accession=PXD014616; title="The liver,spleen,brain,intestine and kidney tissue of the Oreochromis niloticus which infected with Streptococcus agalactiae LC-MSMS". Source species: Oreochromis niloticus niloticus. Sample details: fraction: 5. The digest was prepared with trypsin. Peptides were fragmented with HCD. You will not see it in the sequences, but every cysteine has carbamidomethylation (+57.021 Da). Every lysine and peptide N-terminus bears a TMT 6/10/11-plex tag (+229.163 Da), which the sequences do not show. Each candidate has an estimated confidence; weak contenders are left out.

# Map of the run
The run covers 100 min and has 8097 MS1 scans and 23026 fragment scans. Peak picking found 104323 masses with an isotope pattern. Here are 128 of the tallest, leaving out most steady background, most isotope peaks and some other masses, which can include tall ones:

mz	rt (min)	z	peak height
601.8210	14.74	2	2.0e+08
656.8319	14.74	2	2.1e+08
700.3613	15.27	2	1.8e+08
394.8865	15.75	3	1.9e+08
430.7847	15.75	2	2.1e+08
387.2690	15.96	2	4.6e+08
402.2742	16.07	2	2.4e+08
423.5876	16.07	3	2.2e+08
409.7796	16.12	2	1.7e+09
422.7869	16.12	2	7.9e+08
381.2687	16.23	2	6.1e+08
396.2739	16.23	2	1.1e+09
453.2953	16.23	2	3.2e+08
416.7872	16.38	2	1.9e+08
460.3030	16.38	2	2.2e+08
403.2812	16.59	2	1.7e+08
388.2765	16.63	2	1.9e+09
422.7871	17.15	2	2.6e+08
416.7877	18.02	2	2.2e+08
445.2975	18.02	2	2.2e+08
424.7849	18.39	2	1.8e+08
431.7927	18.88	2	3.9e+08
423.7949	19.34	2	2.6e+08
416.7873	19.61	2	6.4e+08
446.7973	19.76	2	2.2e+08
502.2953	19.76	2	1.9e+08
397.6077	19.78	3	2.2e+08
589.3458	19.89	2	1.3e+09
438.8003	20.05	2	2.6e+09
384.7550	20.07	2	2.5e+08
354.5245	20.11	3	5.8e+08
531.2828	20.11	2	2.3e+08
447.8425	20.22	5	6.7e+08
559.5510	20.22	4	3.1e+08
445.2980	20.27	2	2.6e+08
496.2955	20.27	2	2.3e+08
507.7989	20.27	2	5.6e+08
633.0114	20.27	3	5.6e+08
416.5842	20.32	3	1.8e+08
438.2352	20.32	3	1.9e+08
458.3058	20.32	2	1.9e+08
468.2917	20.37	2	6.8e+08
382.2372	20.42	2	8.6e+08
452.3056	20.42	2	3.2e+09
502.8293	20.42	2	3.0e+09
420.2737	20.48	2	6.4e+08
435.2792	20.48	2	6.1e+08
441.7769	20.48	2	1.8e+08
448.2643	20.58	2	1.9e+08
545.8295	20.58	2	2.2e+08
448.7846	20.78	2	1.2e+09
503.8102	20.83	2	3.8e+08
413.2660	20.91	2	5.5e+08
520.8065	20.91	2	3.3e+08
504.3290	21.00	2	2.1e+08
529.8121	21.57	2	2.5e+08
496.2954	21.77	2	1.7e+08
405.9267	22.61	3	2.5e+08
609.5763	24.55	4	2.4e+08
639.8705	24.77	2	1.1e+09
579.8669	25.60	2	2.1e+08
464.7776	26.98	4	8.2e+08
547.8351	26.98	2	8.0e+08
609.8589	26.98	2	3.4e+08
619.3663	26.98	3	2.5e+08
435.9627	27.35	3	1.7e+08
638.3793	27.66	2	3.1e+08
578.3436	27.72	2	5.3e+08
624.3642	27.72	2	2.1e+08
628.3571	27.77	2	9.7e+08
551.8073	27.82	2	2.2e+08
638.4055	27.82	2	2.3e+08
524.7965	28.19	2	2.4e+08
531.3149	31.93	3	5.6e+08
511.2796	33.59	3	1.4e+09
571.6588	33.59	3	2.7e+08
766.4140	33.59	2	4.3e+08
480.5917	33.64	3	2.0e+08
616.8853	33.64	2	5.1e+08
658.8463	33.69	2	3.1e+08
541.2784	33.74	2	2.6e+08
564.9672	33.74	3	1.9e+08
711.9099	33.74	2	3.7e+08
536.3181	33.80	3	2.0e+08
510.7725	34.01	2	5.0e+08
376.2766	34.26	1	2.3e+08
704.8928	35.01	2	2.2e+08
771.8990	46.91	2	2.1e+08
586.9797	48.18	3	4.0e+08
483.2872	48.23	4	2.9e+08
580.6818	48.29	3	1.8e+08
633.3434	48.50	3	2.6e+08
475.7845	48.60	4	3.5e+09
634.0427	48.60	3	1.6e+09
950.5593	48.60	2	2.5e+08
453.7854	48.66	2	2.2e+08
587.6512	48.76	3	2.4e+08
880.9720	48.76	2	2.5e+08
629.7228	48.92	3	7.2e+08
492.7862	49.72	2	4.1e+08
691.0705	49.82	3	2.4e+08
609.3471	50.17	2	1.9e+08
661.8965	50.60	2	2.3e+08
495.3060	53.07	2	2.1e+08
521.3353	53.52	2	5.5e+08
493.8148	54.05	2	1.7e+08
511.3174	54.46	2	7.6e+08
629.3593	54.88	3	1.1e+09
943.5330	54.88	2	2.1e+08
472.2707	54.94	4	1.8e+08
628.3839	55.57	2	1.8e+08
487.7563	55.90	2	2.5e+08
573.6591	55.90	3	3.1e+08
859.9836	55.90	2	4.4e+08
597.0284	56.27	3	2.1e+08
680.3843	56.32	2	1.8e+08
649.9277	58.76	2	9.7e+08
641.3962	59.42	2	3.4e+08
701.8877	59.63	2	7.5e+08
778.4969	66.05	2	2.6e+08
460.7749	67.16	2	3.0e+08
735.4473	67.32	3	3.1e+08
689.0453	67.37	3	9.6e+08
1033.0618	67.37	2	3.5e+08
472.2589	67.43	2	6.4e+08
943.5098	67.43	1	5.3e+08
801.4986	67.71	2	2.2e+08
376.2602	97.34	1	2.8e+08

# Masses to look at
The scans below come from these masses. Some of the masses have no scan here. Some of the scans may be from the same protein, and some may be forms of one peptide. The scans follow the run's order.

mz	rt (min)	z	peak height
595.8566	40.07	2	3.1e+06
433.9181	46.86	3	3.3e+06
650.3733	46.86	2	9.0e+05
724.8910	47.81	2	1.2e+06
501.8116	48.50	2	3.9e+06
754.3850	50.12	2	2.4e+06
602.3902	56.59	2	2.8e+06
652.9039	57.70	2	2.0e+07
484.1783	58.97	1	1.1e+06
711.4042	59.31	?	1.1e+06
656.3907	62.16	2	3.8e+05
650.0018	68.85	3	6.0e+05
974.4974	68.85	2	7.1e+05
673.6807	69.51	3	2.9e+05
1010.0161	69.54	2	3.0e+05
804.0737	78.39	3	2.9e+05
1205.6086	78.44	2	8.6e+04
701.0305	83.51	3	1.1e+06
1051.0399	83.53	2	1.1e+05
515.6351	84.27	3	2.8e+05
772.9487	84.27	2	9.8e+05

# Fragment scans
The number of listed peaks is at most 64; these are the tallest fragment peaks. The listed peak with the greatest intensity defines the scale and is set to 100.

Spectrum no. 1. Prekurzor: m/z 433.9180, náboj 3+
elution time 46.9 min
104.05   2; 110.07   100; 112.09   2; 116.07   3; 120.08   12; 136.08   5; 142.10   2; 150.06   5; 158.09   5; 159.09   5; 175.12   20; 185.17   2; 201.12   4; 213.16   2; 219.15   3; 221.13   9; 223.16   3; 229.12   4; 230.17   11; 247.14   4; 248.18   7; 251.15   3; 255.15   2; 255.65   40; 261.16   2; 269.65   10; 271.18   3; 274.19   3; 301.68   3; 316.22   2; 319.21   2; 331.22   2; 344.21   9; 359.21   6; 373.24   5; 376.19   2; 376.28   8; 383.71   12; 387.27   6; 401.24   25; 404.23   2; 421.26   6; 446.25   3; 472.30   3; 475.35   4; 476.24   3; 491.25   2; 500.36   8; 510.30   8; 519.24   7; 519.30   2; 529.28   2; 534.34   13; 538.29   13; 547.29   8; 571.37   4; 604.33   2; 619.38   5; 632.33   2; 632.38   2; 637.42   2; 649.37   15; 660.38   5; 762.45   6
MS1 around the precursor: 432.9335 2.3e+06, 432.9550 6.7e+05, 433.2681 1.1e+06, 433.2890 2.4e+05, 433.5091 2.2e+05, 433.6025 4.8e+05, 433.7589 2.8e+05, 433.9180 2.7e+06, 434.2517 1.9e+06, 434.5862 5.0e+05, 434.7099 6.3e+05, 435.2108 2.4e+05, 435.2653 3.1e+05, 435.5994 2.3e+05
Peaks accounted for: 110.07 imm H, 112.09 imm R-NH3, 120.08 imm F, 158.09 y1-NH3, 175.12 y1, 201.12 internal LD-CO, 223.16 internal HL-CO, 229.12 internal LD, 230.17 whole tag, 251.15 internal HL, 261.16 internal LF, 269.65 b3²⁺, 274.19 y2, 316.22 a1, 344.21 b1, 373.24 a2, 376.19 internal DLF, 383.71 b5²⁺, 401.24 b2, 404.23 y3-NH3, 421.26 y3, 510.30 a3, 534.34 y4, 538.29 b3, 649.37 y5, 762.45 y6
Peptide matches:
1. NGHLDLFVR [near certain, 99%]

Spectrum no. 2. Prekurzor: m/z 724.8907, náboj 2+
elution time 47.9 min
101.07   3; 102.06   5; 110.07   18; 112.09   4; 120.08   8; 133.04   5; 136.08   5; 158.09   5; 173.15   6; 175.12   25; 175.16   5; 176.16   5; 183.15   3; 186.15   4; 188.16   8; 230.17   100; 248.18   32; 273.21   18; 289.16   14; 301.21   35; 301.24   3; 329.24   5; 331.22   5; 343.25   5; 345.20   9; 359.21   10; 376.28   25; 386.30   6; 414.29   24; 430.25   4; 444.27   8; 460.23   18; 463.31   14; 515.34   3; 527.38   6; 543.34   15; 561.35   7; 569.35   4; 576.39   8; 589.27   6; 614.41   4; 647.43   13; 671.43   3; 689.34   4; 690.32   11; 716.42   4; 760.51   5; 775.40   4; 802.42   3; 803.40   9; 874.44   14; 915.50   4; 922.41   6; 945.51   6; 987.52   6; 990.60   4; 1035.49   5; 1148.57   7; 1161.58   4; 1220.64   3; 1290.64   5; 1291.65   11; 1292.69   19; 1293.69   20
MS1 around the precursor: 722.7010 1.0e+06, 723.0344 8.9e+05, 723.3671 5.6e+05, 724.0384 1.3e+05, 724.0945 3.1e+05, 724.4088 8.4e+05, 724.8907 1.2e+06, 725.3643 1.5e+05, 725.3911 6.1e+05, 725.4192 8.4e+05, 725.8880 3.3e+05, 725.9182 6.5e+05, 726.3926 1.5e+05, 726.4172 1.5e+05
Peaks accounted for: 102.06 imm E, 112.09 imm R-NH3, 133.04 imm C(cam), 158.09 y1-NH3, 175.12 y1, 230.17 whole tag, 273.21 a1, 301.21 b1, 386.30 a2, 414.29 b2, 527.38 b3, 614.41 b4, 671.43 b5, 922.41 y8, 945.51 b7, 1035.49 y9, 1148.57 y10
Peptide matches:
1. ALLSGCNLSER [toss-up, 60%]
2. AILSGCNLSER [toss-up, 40%]
The I/L forms fit the peaks equally well.

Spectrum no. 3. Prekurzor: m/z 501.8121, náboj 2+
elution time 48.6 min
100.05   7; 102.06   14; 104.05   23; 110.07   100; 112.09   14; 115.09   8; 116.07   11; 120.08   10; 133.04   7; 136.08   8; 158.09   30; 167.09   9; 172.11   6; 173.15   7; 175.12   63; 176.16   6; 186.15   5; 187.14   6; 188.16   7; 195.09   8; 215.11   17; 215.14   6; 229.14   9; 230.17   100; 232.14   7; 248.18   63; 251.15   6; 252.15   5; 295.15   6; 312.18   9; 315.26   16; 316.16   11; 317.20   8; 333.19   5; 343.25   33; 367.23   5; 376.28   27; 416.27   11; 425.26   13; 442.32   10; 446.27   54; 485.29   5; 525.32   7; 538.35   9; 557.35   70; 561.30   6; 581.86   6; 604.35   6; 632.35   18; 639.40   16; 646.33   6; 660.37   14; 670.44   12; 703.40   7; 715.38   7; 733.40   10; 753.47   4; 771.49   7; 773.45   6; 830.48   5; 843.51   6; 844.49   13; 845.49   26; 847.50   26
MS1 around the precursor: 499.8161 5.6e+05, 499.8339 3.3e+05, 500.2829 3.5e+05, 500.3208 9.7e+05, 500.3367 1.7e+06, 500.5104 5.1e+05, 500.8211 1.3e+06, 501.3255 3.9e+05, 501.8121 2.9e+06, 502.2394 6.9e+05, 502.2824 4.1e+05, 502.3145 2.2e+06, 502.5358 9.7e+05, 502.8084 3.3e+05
Peaks accounted for: 112.09 imm R-NH3, 158.09 y1-NH3, 175.12 y1, 215.11 y2-NH3, 230.17 whole tag, 232.14 y2, 315.26 a1, 316.16 y3-NH3, 333.19 y3, 343.25 b1, 442.32 b2, 446.27 y4, 557.35 b3, 561.30 y5, 660.37 y6, 670.44 b4, 753.47 b5-H2O, 771.49 b5
Peptide matches:
1. LVDITGR [near certain, 99%]

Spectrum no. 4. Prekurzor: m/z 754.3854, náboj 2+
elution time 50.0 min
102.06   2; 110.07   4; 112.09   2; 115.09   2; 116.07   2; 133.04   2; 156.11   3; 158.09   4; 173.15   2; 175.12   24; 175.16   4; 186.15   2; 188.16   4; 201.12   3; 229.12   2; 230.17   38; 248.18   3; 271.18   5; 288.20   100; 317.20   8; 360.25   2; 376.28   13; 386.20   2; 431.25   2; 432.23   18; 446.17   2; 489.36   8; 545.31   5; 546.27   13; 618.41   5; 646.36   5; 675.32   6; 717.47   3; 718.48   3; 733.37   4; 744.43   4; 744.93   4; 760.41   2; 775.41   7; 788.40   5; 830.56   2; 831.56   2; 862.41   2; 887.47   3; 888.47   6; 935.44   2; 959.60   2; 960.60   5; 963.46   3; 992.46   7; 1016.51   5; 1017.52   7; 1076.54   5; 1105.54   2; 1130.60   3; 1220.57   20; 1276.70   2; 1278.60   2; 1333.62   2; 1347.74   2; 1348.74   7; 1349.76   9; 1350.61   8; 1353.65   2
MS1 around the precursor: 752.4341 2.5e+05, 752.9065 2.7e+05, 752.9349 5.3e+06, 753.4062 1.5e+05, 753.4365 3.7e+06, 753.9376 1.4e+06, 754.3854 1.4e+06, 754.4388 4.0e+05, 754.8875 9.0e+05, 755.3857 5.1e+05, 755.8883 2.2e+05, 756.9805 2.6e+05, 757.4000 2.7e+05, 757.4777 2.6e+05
Peaks accounted for: 102.06 imm E, 112.09 imm R-NH3, 133.04 imm C(cam), 158.09 y1-NH3, 175.12 y1, 201.12 internal DL-CO, 229.12 internal DL, 230.17 whole tag, 271.18 y2-NH3, 288.20 y2, 317.20 b1, 386.20 y3-NH3, 432.23 b2, 446.17 internal CGID, 545.31 b3, 646.36 b4, 733.37 y6, 775.41 b5, 862.41 y7, 935.44 b6, 963.46 y8, 992.46 b7, 1076.54 y9, 1105.54 b8, 1220.57 b9
Peptide matches:
1. SDLTECGIDIR [near certain, 99%]
Likely also present: SNDELVEIK, charge 2, m/z 752.94; its peaks: 376.28 y1, 431.25 b2, 489.36 y2, 546.27 b3, 618.41 y3, 675.32 b4, 717.47 y4, 788.40 b5, 830.56 y5, 887.47 b6, 959.60 y6, 1016.51 b7

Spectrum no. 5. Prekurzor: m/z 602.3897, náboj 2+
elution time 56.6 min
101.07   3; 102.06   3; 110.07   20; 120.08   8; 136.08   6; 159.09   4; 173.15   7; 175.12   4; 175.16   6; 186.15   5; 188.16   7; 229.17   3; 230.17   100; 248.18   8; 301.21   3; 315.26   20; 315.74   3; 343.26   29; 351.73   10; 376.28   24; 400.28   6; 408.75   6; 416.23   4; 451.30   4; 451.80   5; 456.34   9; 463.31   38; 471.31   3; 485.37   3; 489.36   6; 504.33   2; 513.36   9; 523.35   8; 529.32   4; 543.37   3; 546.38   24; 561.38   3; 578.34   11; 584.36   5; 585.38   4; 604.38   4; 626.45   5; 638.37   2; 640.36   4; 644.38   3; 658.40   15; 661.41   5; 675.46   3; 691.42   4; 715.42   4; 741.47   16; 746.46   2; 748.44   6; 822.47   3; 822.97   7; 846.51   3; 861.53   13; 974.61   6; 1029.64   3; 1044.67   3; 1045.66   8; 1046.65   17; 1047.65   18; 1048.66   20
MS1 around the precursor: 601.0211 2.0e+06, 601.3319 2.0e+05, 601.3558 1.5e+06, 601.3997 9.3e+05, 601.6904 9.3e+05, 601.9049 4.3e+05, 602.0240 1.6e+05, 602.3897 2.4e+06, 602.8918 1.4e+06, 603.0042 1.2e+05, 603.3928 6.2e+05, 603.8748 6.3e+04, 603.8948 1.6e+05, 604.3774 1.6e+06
Peaks accounted for: 230.17 whole tag, 315.26 a1, 343.26 b1, 376.28 y1, 456.34 b2, 489.36 y2, 543.37 b3, 546.38 y3, 644.38 y4-NH3, 658.40 b4, 661.41 y4, 715.42 b5, 748.44 y5, 861.53 y6
Peptide matches:
1. LLSDGLK [likely, 65%]
2. IISDGLK [long shot, 30%]
The I/L forms fit the peaks equally well.

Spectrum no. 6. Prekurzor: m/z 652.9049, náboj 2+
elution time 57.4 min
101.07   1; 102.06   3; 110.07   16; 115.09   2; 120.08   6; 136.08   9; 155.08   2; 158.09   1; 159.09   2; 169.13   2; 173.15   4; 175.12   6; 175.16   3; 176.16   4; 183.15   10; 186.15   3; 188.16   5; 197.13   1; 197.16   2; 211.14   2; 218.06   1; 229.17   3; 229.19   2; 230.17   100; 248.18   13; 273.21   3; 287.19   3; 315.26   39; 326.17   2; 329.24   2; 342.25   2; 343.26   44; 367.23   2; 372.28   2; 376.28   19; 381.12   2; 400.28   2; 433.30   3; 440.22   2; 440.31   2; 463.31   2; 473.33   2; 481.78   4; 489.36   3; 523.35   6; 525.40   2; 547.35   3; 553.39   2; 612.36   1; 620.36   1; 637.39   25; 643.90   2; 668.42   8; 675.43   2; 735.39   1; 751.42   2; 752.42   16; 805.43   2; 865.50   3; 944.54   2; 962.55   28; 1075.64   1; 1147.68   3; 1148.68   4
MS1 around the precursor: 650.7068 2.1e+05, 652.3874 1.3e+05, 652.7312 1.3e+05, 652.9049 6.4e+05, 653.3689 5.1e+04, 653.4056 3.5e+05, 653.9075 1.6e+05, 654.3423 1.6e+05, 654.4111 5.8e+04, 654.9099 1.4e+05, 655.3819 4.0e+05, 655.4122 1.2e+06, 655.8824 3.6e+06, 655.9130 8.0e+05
Peaks accounted for: 120.08 imm F, 183.15 internal PL-CO, 211.14 internal PL, 230.17 whole tag, 315.26 a1, 326.17 internal PLD, 343.26 b1, 376.28 y1, 440.31 b2, 481.78 y6²⁺, 525.40 a3, 553.39 b3, 620.36 y3-NH3, 637.39 y3, 643.90 prec-H2O²⁺, 668.42 b4, 735.39 y4-NH3, 752.42 y4, 865.50 y5, 944.54 y6-H2O, 962.55 y6
Peptide matches:
1. LPLDFNK [toss-up, 60%]

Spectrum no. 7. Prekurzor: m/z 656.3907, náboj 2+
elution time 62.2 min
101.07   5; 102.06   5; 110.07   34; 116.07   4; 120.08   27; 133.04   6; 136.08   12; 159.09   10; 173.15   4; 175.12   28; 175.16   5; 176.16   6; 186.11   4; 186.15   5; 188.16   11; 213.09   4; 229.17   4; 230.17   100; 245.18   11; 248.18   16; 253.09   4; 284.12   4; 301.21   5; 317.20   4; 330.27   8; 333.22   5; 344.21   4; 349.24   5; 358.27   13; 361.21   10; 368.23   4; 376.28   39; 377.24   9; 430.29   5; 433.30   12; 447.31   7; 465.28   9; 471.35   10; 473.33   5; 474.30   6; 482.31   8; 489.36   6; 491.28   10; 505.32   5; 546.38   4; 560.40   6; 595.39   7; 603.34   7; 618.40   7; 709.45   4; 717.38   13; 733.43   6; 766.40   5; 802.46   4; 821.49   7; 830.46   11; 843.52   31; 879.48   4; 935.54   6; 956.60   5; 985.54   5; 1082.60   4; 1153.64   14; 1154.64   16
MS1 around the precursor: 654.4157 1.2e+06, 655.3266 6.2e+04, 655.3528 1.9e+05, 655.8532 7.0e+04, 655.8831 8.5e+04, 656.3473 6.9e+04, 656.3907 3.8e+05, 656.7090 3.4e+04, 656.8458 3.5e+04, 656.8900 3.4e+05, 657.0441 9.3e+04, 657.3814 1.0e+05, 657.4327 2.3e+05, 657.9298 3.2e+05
Peaks accounted for: 102.06 imm E, 136.08 imm Y, 230.17 whole tag, 333.22 a1, 358.27 y1-H2O, 361.21 b1, 376.28 y1, 433.30 y2, 474.30 b2, 546.38 y3, 603.34 b3, 709.45 y4, 766.40 b4, 879.48 b5
Peptide matches:
1. MIEYLGK [near certain, 99%]

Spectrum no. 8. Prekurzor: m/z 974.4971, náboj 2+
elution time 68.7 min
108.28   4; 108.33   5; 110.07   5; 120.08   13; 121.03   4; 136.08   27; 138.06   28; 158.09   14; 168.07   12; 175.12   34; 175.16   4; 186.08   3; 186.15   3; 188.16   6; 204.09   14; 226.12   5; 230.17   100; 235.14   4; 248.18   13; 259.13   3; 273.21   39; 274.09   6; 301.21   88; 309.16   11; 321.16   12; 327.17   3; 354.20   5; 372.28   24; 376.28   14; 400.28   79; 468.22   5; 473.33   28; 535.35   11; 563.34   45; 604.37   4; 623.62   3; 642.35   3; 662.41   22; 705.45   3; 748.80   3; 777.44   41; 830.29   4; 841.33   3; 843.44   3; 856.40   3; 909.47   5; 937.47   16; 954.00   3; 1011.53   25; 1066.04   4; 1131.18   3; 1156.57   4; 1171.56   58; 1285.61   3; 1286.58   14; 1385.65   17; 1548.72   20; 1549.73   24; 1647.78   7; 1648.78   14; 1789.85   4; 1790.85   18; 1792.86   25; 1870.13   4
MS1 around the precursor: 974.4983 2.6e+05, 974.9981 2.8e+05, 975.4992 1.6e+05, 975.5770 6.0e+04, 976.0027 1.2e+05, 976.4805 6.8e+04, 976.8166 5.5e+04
Peaks accounted for: 120.08 imm F, 136.08 imm Y, 158.09 y1-NH3, 175.12 y1, 226.12 internal PAG, 230.17 whole tag, 273.21 a1, 301.21 b1, 321.16 y2-NH3, 327.17 internal PAGT, 372.28 a2, 400.28 b2, 468.22 y3-NH3, 535.35 a3, 563.34 b3, 662.41 b4, 777.44 b5, 843.44 y7, 909.47 a6, 937.47 b6, 1011.53 y9, 1171.56 y10, 1286.58 y11, 1385.65 y12, 1548.72 y13, 1549.73 y13 iso1, 1647.78 y14
Peptide matches:
1. AVYVDCPAGTLSFYR [near certain, 99%]

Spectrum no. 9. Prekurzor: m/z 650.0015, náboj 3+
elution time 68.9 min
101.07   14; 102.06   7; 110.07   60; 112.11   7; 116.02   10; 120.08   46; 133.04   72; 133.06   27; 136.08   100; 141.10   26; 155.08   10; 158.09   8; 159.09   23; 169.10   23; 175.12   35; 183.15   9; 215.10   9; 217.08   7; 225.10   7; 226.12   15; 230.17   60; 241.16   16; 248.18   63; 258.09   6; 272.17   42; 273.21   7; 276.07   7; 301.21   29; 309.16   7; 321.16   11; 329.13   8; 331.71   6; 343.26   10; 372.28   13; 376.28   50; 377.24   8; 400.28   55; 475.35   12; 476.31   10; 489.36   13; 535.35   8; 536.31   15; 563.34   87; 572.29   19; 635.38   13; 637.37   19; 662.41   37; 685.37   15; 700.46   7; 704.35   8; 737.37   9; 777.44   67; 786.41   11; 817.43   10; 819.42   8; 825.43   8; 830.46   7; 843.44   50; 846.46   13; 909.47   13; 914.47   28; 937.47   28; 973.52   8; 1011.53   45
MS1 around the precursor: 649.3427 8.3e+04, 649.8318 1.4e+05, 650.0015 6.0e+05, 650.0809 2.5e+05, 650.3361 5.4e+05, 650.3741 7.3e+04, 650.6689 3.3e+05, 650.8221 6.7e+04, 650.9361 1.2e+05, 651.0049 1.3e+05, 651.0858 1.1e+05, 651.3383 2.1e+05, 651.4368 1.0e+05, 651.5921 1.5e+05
Same neutral mass as scan 8, at another charge and at about the same time. The peaks in common include scan 8's b2, b3, b4, b5, b6, y1, y7 and y9.
Peaks accounted for: 120.08 imm F, 133.04 imm C(cam), 136.08 imm Y, 141.10 internal PA-CO, 158.09 y1-NH3, 169.10 internal PA, 175.12 y1, 215.10 internal VD, 226.12 internal PAG, 230.17 whole tag, 258.09 internal CP, 273.21 a1, 276.07 internal DC, 301.21 b1, 321.16 y2-NH3, 329.13 internal CPA, 372.28 a2, 400.28 b2, 535.35 a3, 563.34 b3, 572.29 y4, 662.41 b4, 685.37 y5, 777.44 b5, 786.41 y6, 825.43 y7-H2O, 843.44 y7, 909.47 a6, 914.47 y8, 937.47 b6, 1011.53 y9
Peptide matches:
1. AVYVDCPAGTLSFYR [near certain, 99%]

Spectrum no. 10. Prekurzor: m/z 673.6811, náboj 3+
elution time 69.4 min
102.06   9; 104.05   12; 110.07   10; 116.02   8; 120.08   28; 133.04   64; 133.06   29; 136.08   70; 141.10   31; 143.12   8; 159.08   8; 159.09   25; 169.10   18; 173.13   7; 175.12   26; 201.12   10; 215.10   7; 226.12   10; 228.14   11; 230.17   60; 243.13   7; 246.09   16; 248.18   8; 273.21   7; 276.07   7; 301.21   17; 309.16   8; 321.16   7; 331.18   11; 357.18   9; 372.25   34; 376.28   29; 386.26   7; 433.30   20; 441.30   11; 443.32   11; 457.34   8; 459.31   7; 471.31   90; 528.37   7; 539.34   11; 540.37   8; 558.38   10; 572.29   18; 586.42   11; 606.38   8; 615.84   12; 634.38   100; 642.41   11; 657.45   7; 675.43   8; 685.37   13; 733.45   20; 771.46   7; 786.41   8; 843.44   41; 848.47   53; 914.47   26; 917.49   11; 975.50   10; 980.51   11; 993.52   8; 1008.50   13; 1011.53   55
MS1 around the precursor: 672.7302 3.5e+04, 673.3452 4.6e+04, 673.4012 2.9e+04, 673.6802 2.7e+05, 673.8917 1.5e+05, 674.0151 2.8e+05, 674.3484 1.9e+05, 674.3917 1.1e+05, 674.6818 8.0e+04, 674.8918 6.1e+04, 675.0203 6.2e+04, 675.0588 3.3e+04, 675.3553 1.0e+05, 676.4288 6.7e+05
Relative to scan 9, the neutral mass is about 71.04 Da heavier. The peaks in common include that scan's b1, y1, y4, y5, y6, y7, y8 and y9. Shifted by that mass: that scan's b2 to 471.31 (b3 here), b3 to 634.38 (b4 here), b4 to 733.45 (b5 here), b5 to 848.47 (b6 here), b6 to 1008.50 (b7 here).
Peaks accounted for: 120.08 imm F, 133.04 imm C(cam), 136.08 imm Y, 141.10 internal PA-CO, 159.08 internal GT, 169.10 internal PA, 173.13 internal LS-CO, 175.12 y1, 201.12 internal LS, 215.10 internal VD, 226.12 internal PAG, 230.17 whole tag, 273.21 a1, 276.07 internal DC, 301.21 b1, 321.16 y2-NH3, 372.25 b2, 443.32 a3, 471.31 b3, 572.29 y4, 606.38 a4, 634.38 b4, 685.37 y5, 733.45 b5, 786.41 y6, 843.44 y7, 848.47 b6, 914.47 y8, 980.51 a7, 993.52 y9-H2O, 1008.50 b7, 1011.53 y9
Peptide matches:
1. AAVYVDCPAGTLSFYR [near certain, 99%]

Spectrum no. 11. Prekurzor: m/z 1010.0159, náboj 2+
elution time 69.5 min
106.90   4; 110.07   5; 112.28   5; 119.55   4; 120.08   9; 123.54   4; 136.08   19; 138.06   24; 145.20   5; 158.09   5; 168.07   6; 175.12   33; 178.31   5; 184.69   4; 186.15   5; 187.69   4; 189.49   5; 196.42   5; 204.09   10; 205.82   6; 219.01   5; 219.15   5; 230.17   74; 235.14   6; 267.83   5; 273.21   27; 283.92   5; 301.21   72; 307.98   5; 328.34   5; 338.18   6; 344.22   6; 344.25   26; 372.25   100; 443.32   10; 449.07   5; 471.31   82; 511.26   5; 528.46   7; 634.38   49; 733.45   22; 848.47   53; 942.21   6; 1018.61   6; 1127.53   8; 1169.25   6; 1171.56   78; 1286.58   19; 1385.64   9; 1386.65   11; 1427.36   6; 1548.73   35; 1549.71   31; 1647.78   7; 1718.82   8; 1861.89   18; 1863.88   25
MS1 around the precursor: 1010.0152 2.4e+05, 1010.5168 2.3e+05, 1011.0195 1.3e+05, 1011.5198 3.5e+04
The same neutral mass as scan 10, in a different charge state and at about the same time. The peaks in common include that scan's b1, b2, b3, b4, b5, b6 and y1.
Peaks accounted for: 120.08 imm F, 136.08 imm Y, 158.09 y1-NH3, 175.12 y1, 230.17 whole tag, 273.21 a1, 301.21 b1, 338.18 y2, 344.25 a2, 372.25 b2, 443.32 a3, 471.31 b3, 511.26 internal LSFY, 634.38 b4, 733.45 b5, 848.47 b6, 1171.56 y10, 1286.58 y11, 1385.64 y12, 1386.65 y12 iso1, 1548.73 y13, 1647.78 y14, 1718.82 y15
Peptide matches:
1. AAVYVDCPAGTLSFYR [near certain, 99%]

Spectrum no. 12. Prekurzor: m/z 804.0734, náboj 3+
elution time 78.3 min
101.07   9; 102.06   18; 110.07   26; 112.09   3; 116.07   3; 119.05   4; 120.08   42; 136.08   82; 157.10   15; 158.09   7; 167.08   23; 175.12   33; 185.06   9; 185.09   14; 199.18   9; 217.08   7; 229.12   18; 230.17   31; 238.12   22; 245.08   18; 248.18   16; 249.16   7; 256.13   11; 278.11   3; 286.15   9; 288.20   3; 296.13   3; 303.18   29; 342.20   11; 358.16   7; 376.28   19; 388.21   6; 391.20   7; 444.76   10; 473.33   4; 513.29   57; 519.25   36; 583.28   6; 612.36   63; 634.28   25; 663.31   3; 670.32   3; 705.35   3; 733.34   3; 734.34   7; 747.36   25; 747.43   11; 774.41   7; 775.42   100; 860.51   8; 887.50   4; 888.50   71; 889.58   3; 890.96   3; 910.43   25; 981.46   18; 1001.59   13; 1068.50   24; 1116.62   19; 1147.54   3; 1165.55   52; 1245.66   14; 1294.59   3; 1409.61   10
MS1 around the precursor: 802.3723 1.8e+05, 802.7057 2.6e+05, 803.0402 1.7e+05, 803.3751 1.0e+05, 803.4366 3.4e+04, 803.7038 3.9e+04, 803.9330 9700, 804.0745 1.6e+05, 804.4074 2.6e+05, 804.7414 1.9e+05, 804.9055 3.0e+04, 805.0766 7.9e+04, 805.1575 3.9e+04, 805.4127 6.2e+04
Peaks accounted for: 101.07 imm Q, 102.06 imm E, 112.09 imm R-NH3, 136.08 imm Y, 157.10 internal PS-CO, 158.09 y1-NH3, 167.08 internal PS-H2O, 175.12 y1, 185.09 internal PS, 217.08 internal SE, 229.12 internal ID, 230.17 whole tag, 238.12 internal PSA-H2O, 245.08 internal DE, 256.13 internal PSA, 286.15 y2-NH3, 303.18 y2, 342.20 internal LID, 358.16 internal IDE, 513.29 b3, 519.25 y4, 583.28 y10²⁺, 612.36 b4, 634.28 y5, 747.36 y6, 747.43 a5, 775.42 b5, 860.51 a6, 888.50 b6, 910.43 y7, 981.46 y8, 1001.59 b7, 1068.50 y9, 1116.62 b8, 1147.54 y10-H2O, 1165.55 y10, 1245.66 b9, 1294.59 y11, 1409.61 y12
Peptide matches:
1. PADVYLIDEPSAYLDSEQR [near certain, 99%]

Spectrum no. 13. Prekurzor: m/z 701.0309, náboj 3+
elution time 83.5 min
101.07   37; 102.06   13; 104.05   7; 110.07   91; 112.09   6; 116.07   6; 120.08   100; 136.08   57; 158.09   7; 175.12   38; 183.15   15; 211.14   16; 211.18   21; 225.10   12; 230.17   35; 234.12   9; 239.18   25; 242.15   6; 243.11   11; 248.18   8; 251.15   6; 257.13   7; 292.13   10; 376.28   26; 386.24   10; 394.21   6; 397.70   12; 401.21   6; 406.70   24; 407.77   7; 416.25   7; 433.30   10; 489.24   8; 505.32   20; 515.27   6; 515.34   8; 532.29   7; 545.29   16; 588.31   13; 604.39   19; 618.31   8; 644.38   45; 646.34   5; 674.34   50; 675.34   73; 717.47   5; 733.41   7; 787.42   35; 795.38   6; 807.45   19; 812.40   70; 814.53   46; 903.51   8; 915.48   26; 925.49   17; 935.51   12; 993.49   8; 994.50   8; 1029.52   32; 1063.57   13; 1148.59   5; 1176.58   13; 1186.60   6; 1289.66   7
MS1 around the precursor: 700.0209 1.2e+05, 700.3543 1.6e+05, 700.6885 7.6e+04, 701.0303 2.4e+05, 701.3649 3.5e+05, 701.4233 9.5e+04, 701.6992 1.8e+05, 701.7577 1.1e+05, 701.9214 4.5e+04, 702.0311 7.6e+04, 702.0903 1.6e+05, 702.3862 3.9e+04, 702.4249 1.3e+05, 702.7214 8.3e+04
Peaks accounted for: 101.07 imm Q, 102.06 imm E, 110.07 imm H, 112.09 imm R-NH3, 120.08 imm F, 158.09 y1-NH3, 175.12 y1, 225.10 internal HS, 230.17 whole tag, 242.15 internal LQ, 243.11 internal QN, 251.15 internal IH, 397.70 y7-H2O²⁺, 406.70 y7²⁺, 416.25 b1, 489.24 y4, 545.29 b2, 588.31 y5, 646.34 a3, 674.34 b3, 675.34 y6, 787.42 b4, 795.38 y7-NH3, 812.40 y7, 915.48 b5, 925.49 y8, 1029.52 b6, 1186.60 y10
Peptide matches:
1. WEELQNFIHSVNAER [near certain, 99%]

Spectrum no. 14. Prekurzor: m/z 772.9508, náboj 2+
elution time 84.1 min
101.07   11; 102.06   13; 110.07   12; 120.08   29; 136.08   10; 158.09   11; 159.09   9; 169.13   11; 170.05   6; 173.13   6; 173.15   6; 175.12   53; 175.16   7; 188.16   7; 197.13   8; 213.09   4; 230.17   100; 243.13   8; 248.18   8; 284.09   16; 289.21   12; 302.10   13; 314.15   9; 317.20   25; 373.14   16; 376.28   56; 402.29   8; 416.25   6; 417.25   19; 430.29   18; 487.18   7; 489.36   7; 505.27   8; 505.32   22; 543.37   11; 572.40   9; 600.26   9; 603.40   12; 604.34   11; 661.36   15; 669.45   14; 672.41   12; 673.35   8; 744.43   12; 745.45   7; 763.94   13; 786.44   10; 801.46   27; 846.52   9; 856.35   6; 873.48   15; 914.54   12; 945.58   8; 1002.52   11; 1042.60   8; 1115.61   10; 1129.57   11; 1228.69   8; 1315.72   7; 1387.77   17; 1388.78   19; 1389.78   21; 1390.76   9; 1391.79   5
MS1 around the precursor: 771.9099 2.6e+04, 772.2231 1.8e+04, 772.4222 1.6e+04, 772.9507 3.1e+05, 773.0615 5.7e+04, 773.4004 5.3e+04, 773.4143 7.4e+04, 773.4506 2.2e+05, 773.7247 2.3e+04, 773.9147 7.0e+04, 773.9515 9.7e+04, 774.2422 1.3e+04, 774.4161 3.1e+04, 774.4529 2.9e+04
Peaks accounted for: 101.07 imm Q, 102.06 imm E, 158.09 y1-NH3, 175.12 y1, 230.17 whole tag, 289.21 a1, 317.20 b1, 402.29 a2, 430.29 b2, 543.37 b3, 672.41 b4, 744.43 y6, 763.94 prec-H2O²⁺, 801.46 b5, 873.48 y7, 914.54 b6, 1002.52 y8, 1042.60 b7, 1115.61 y9, 1228.69 y10
Peptide matches:
1. SLLEEIQQSLR [likely, 65%]
2. SILEEIQQSLR [long shot, 30%]
The I/L forms fit the peaks equally well.

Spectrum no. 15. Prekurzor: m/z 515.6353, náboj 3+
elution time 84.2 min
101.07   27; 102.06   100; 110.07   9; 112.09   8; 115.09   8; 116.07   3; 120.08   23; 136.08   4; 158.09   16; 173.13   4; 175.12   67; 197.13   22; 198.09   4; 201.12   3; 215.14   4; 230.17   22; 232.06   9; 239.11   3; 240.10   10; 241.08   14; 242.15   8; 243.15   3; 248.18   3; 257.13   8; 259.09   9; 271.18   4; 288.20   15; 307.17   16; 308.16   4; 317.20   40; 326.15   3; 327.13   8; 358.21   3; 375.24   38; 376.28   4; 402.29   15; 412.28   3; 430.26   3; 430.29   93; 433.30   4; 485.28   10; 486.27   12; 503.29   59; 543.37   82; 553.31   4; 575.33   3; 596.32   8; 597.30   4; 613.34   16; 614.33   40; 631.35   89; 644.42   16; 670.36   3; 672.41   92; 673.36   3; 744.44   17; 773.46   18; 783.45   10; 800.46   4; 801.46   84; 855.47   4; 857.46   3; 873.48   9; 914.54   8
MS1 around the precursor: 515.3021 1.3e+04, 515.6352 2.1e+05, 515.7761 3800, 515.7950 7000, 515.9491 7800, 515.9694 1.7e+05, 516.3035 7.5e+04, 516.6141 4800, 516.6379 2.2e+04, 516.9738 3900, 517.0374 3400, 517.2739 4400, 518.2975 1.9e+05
Peaks accounted for: 101.07 imm Q, 102.06 imm E, 112.09 imm R-NH3, 158.09 y1-NH3, 173.13 internal SL-CO, 175.12 y1, 201.12 internal SL, 230.17 whole tag, 241.08 internal EE-H2O, 242.15 internal IQ, 243.15 y4-H2O²⁺, 257.13 internal QQ, 259.09 internal EE, 271.18 y2-NH3, 288.20 y2, 307.17 y5-H2O²⁺, 317.20 b1, 358.21 y3-NH3, 375.24 y3, 402.29 a2, 412.28 b2-H2O, 430.29 b2, 485.28 y4-H2O, 486.27 y4-NH3, 503.29 y4, 543.37 b3, 613.34 y5-H2O, 614.33 y5-NH3, 631.35 y5, 644.42 a4, 672.41 b4, 744.44 y6, 773.46 a5, 783.45 b5-H2O, 801.46 b5, 855.47 y7-H2O, 873.48 y7, 914.54 b6
Peptide matches:
1. SLLEEIQQSLR [likely, 65%]
2. SILEEIQQSLR [long shot, 30%]
The I/L forms fit the peaks equally well.

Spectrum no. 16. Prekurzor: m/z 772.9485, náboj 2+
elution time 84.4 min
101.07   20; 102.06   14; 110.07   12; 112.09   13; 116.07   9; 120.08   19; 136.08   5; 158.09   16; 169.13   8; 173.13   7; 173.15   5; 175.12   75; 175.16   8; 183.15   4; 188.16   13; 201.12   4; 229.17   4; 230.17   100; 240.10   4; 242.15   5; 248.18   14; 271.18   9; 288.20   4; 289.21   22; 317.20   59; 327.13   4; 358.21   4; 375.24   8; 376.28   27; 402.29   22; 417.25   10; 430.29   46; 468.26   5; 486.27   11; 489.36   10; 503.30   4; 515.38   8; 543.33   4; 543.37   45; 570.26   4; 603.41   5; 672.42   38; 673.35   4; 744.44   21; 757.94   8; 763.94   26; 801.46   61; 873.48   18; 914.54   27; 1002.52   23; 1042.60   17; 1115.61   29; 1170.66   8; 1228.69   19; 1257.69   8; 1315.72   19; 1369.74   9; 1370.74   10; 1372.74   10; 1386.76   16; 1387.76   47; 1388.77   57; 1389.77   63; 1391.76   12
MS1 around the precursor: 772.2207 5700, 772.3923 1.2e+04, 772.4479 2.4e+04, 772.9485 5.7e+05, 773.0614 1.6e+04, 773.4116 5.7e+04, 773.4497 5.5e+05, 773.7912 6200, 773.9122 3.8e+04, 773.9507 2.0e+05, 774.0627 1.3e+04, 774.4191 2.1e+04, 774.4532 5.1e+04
Peaks accounted for: 101.07 imm Q, 102.06 imm E, 112.09 imm R-NH3, 158.09 y1-NH3, 173.13 internal SL-CO, 175.12 y1, 201.12 internal SL, 230.17 whole tag, 242.15 internal IQ, 271.18 y2-NH3, 288.20 y2, 289.21 a1, 317.20 b1, 358.21 y3-NH3, 375.24 y3, 402.29 a2, 430.29 b2, 486.27 y4-NH3, 503.30 y4, 515.38 a3, 543.37 b3, 672.42 b4, 744.44 y6, 763.94 prec-H2O²⁺, 801.46 b5, 873.48 y7, 914.54 b6, 1002.52 y8, 1042.60 b7, 1115.61 y9, 1170.66 b8, 1228.69 y10, 1257.69 b9
Peptide matches:
1. SLLEEIQQSLR [likely, 65%]
2. SILEEIQQSLR [long shot, 30%]
The I/L forms fit the peaks equally well.

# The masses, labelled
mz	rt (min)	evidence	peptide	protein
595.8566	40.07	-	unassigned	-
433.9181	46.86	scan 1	NGHLDLFVR	a variant or close relative of NACHT domain-containing protein (A0A669D8W9)
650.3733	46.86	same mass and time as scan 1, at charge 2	NGHLDLFVR	a variant or close relative of NACHT domain-containing protein (A0A669D8W9)
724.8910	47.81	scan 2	ALLSGCNLSER (I or L uncertain)	NACHT domain-containing protein (A0A669D8W9)
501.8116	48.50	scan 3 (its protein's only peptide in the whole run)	LVDITGR	NOMO1 (rests on one peptide)
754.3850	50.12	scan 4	SDLTECGIDIR	NACHT domain-containing protein (A0A669D8W9)
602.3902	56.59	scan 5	LLSDGLK (I or L uncertain)	a variant or close relative of NACHT domain-containing protein (A0A669D8W9)
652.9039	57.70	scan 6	LPLDFNK (uncertain)	a variant or close relative of NACHT domain-containing protein (A0A669D8W9), if the peptide is right
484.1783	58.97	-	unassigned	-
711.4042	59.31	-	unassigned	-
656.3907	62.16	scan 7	MIEYLGK	a variant or close relative of NACHT domain-containing protein (A0A669D8W9)
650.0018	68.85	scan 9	AVYVDCPAGTLSFYR	NACHT domain-containing protein (A0A669D8W9)
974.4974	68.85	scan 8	AVYVDCPAGTLSFYR	NACHT domain-containing protein (A0A669D8W9)
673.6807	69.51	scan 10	AAVYVDCPAGTLSFYR	NACHT domain-containing protein (A0A669D8W9)
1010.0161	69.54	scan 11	AAVYVDCPAGTLSFYR	NACHT domain-containing protein (A0A669D8W9)
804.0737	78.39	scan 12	PADVYLIDEPSAYLDSEQR	ABCE1
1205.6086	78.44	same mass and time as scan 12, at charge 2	PADVYLIDEPSAYLDSEQR	ABCE1
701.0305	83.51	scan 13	WEELQNFIHSVNAER	KTN1
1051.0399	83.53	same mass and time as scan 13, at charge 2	WEELQNFIHSVNAER	KTN1
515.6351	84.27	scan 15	SLLEEIQQSLR (I or L uncertain)	NACHT domain-containing protein (A0A669D8W9)
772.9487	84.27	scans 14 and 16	SLLEEIQQSLR (I or L uncertain)	NACHT domain-containing protein (A0A669D8W9)

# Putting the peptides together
- Scans 1, 2, 4, 5, 7, 8, 9, 10, 11, 14, 15 and 16: 8 peptides of NACHT domain-containing protein (A0A669D8W9) or of its close relatives. Scan 6 may belong here too.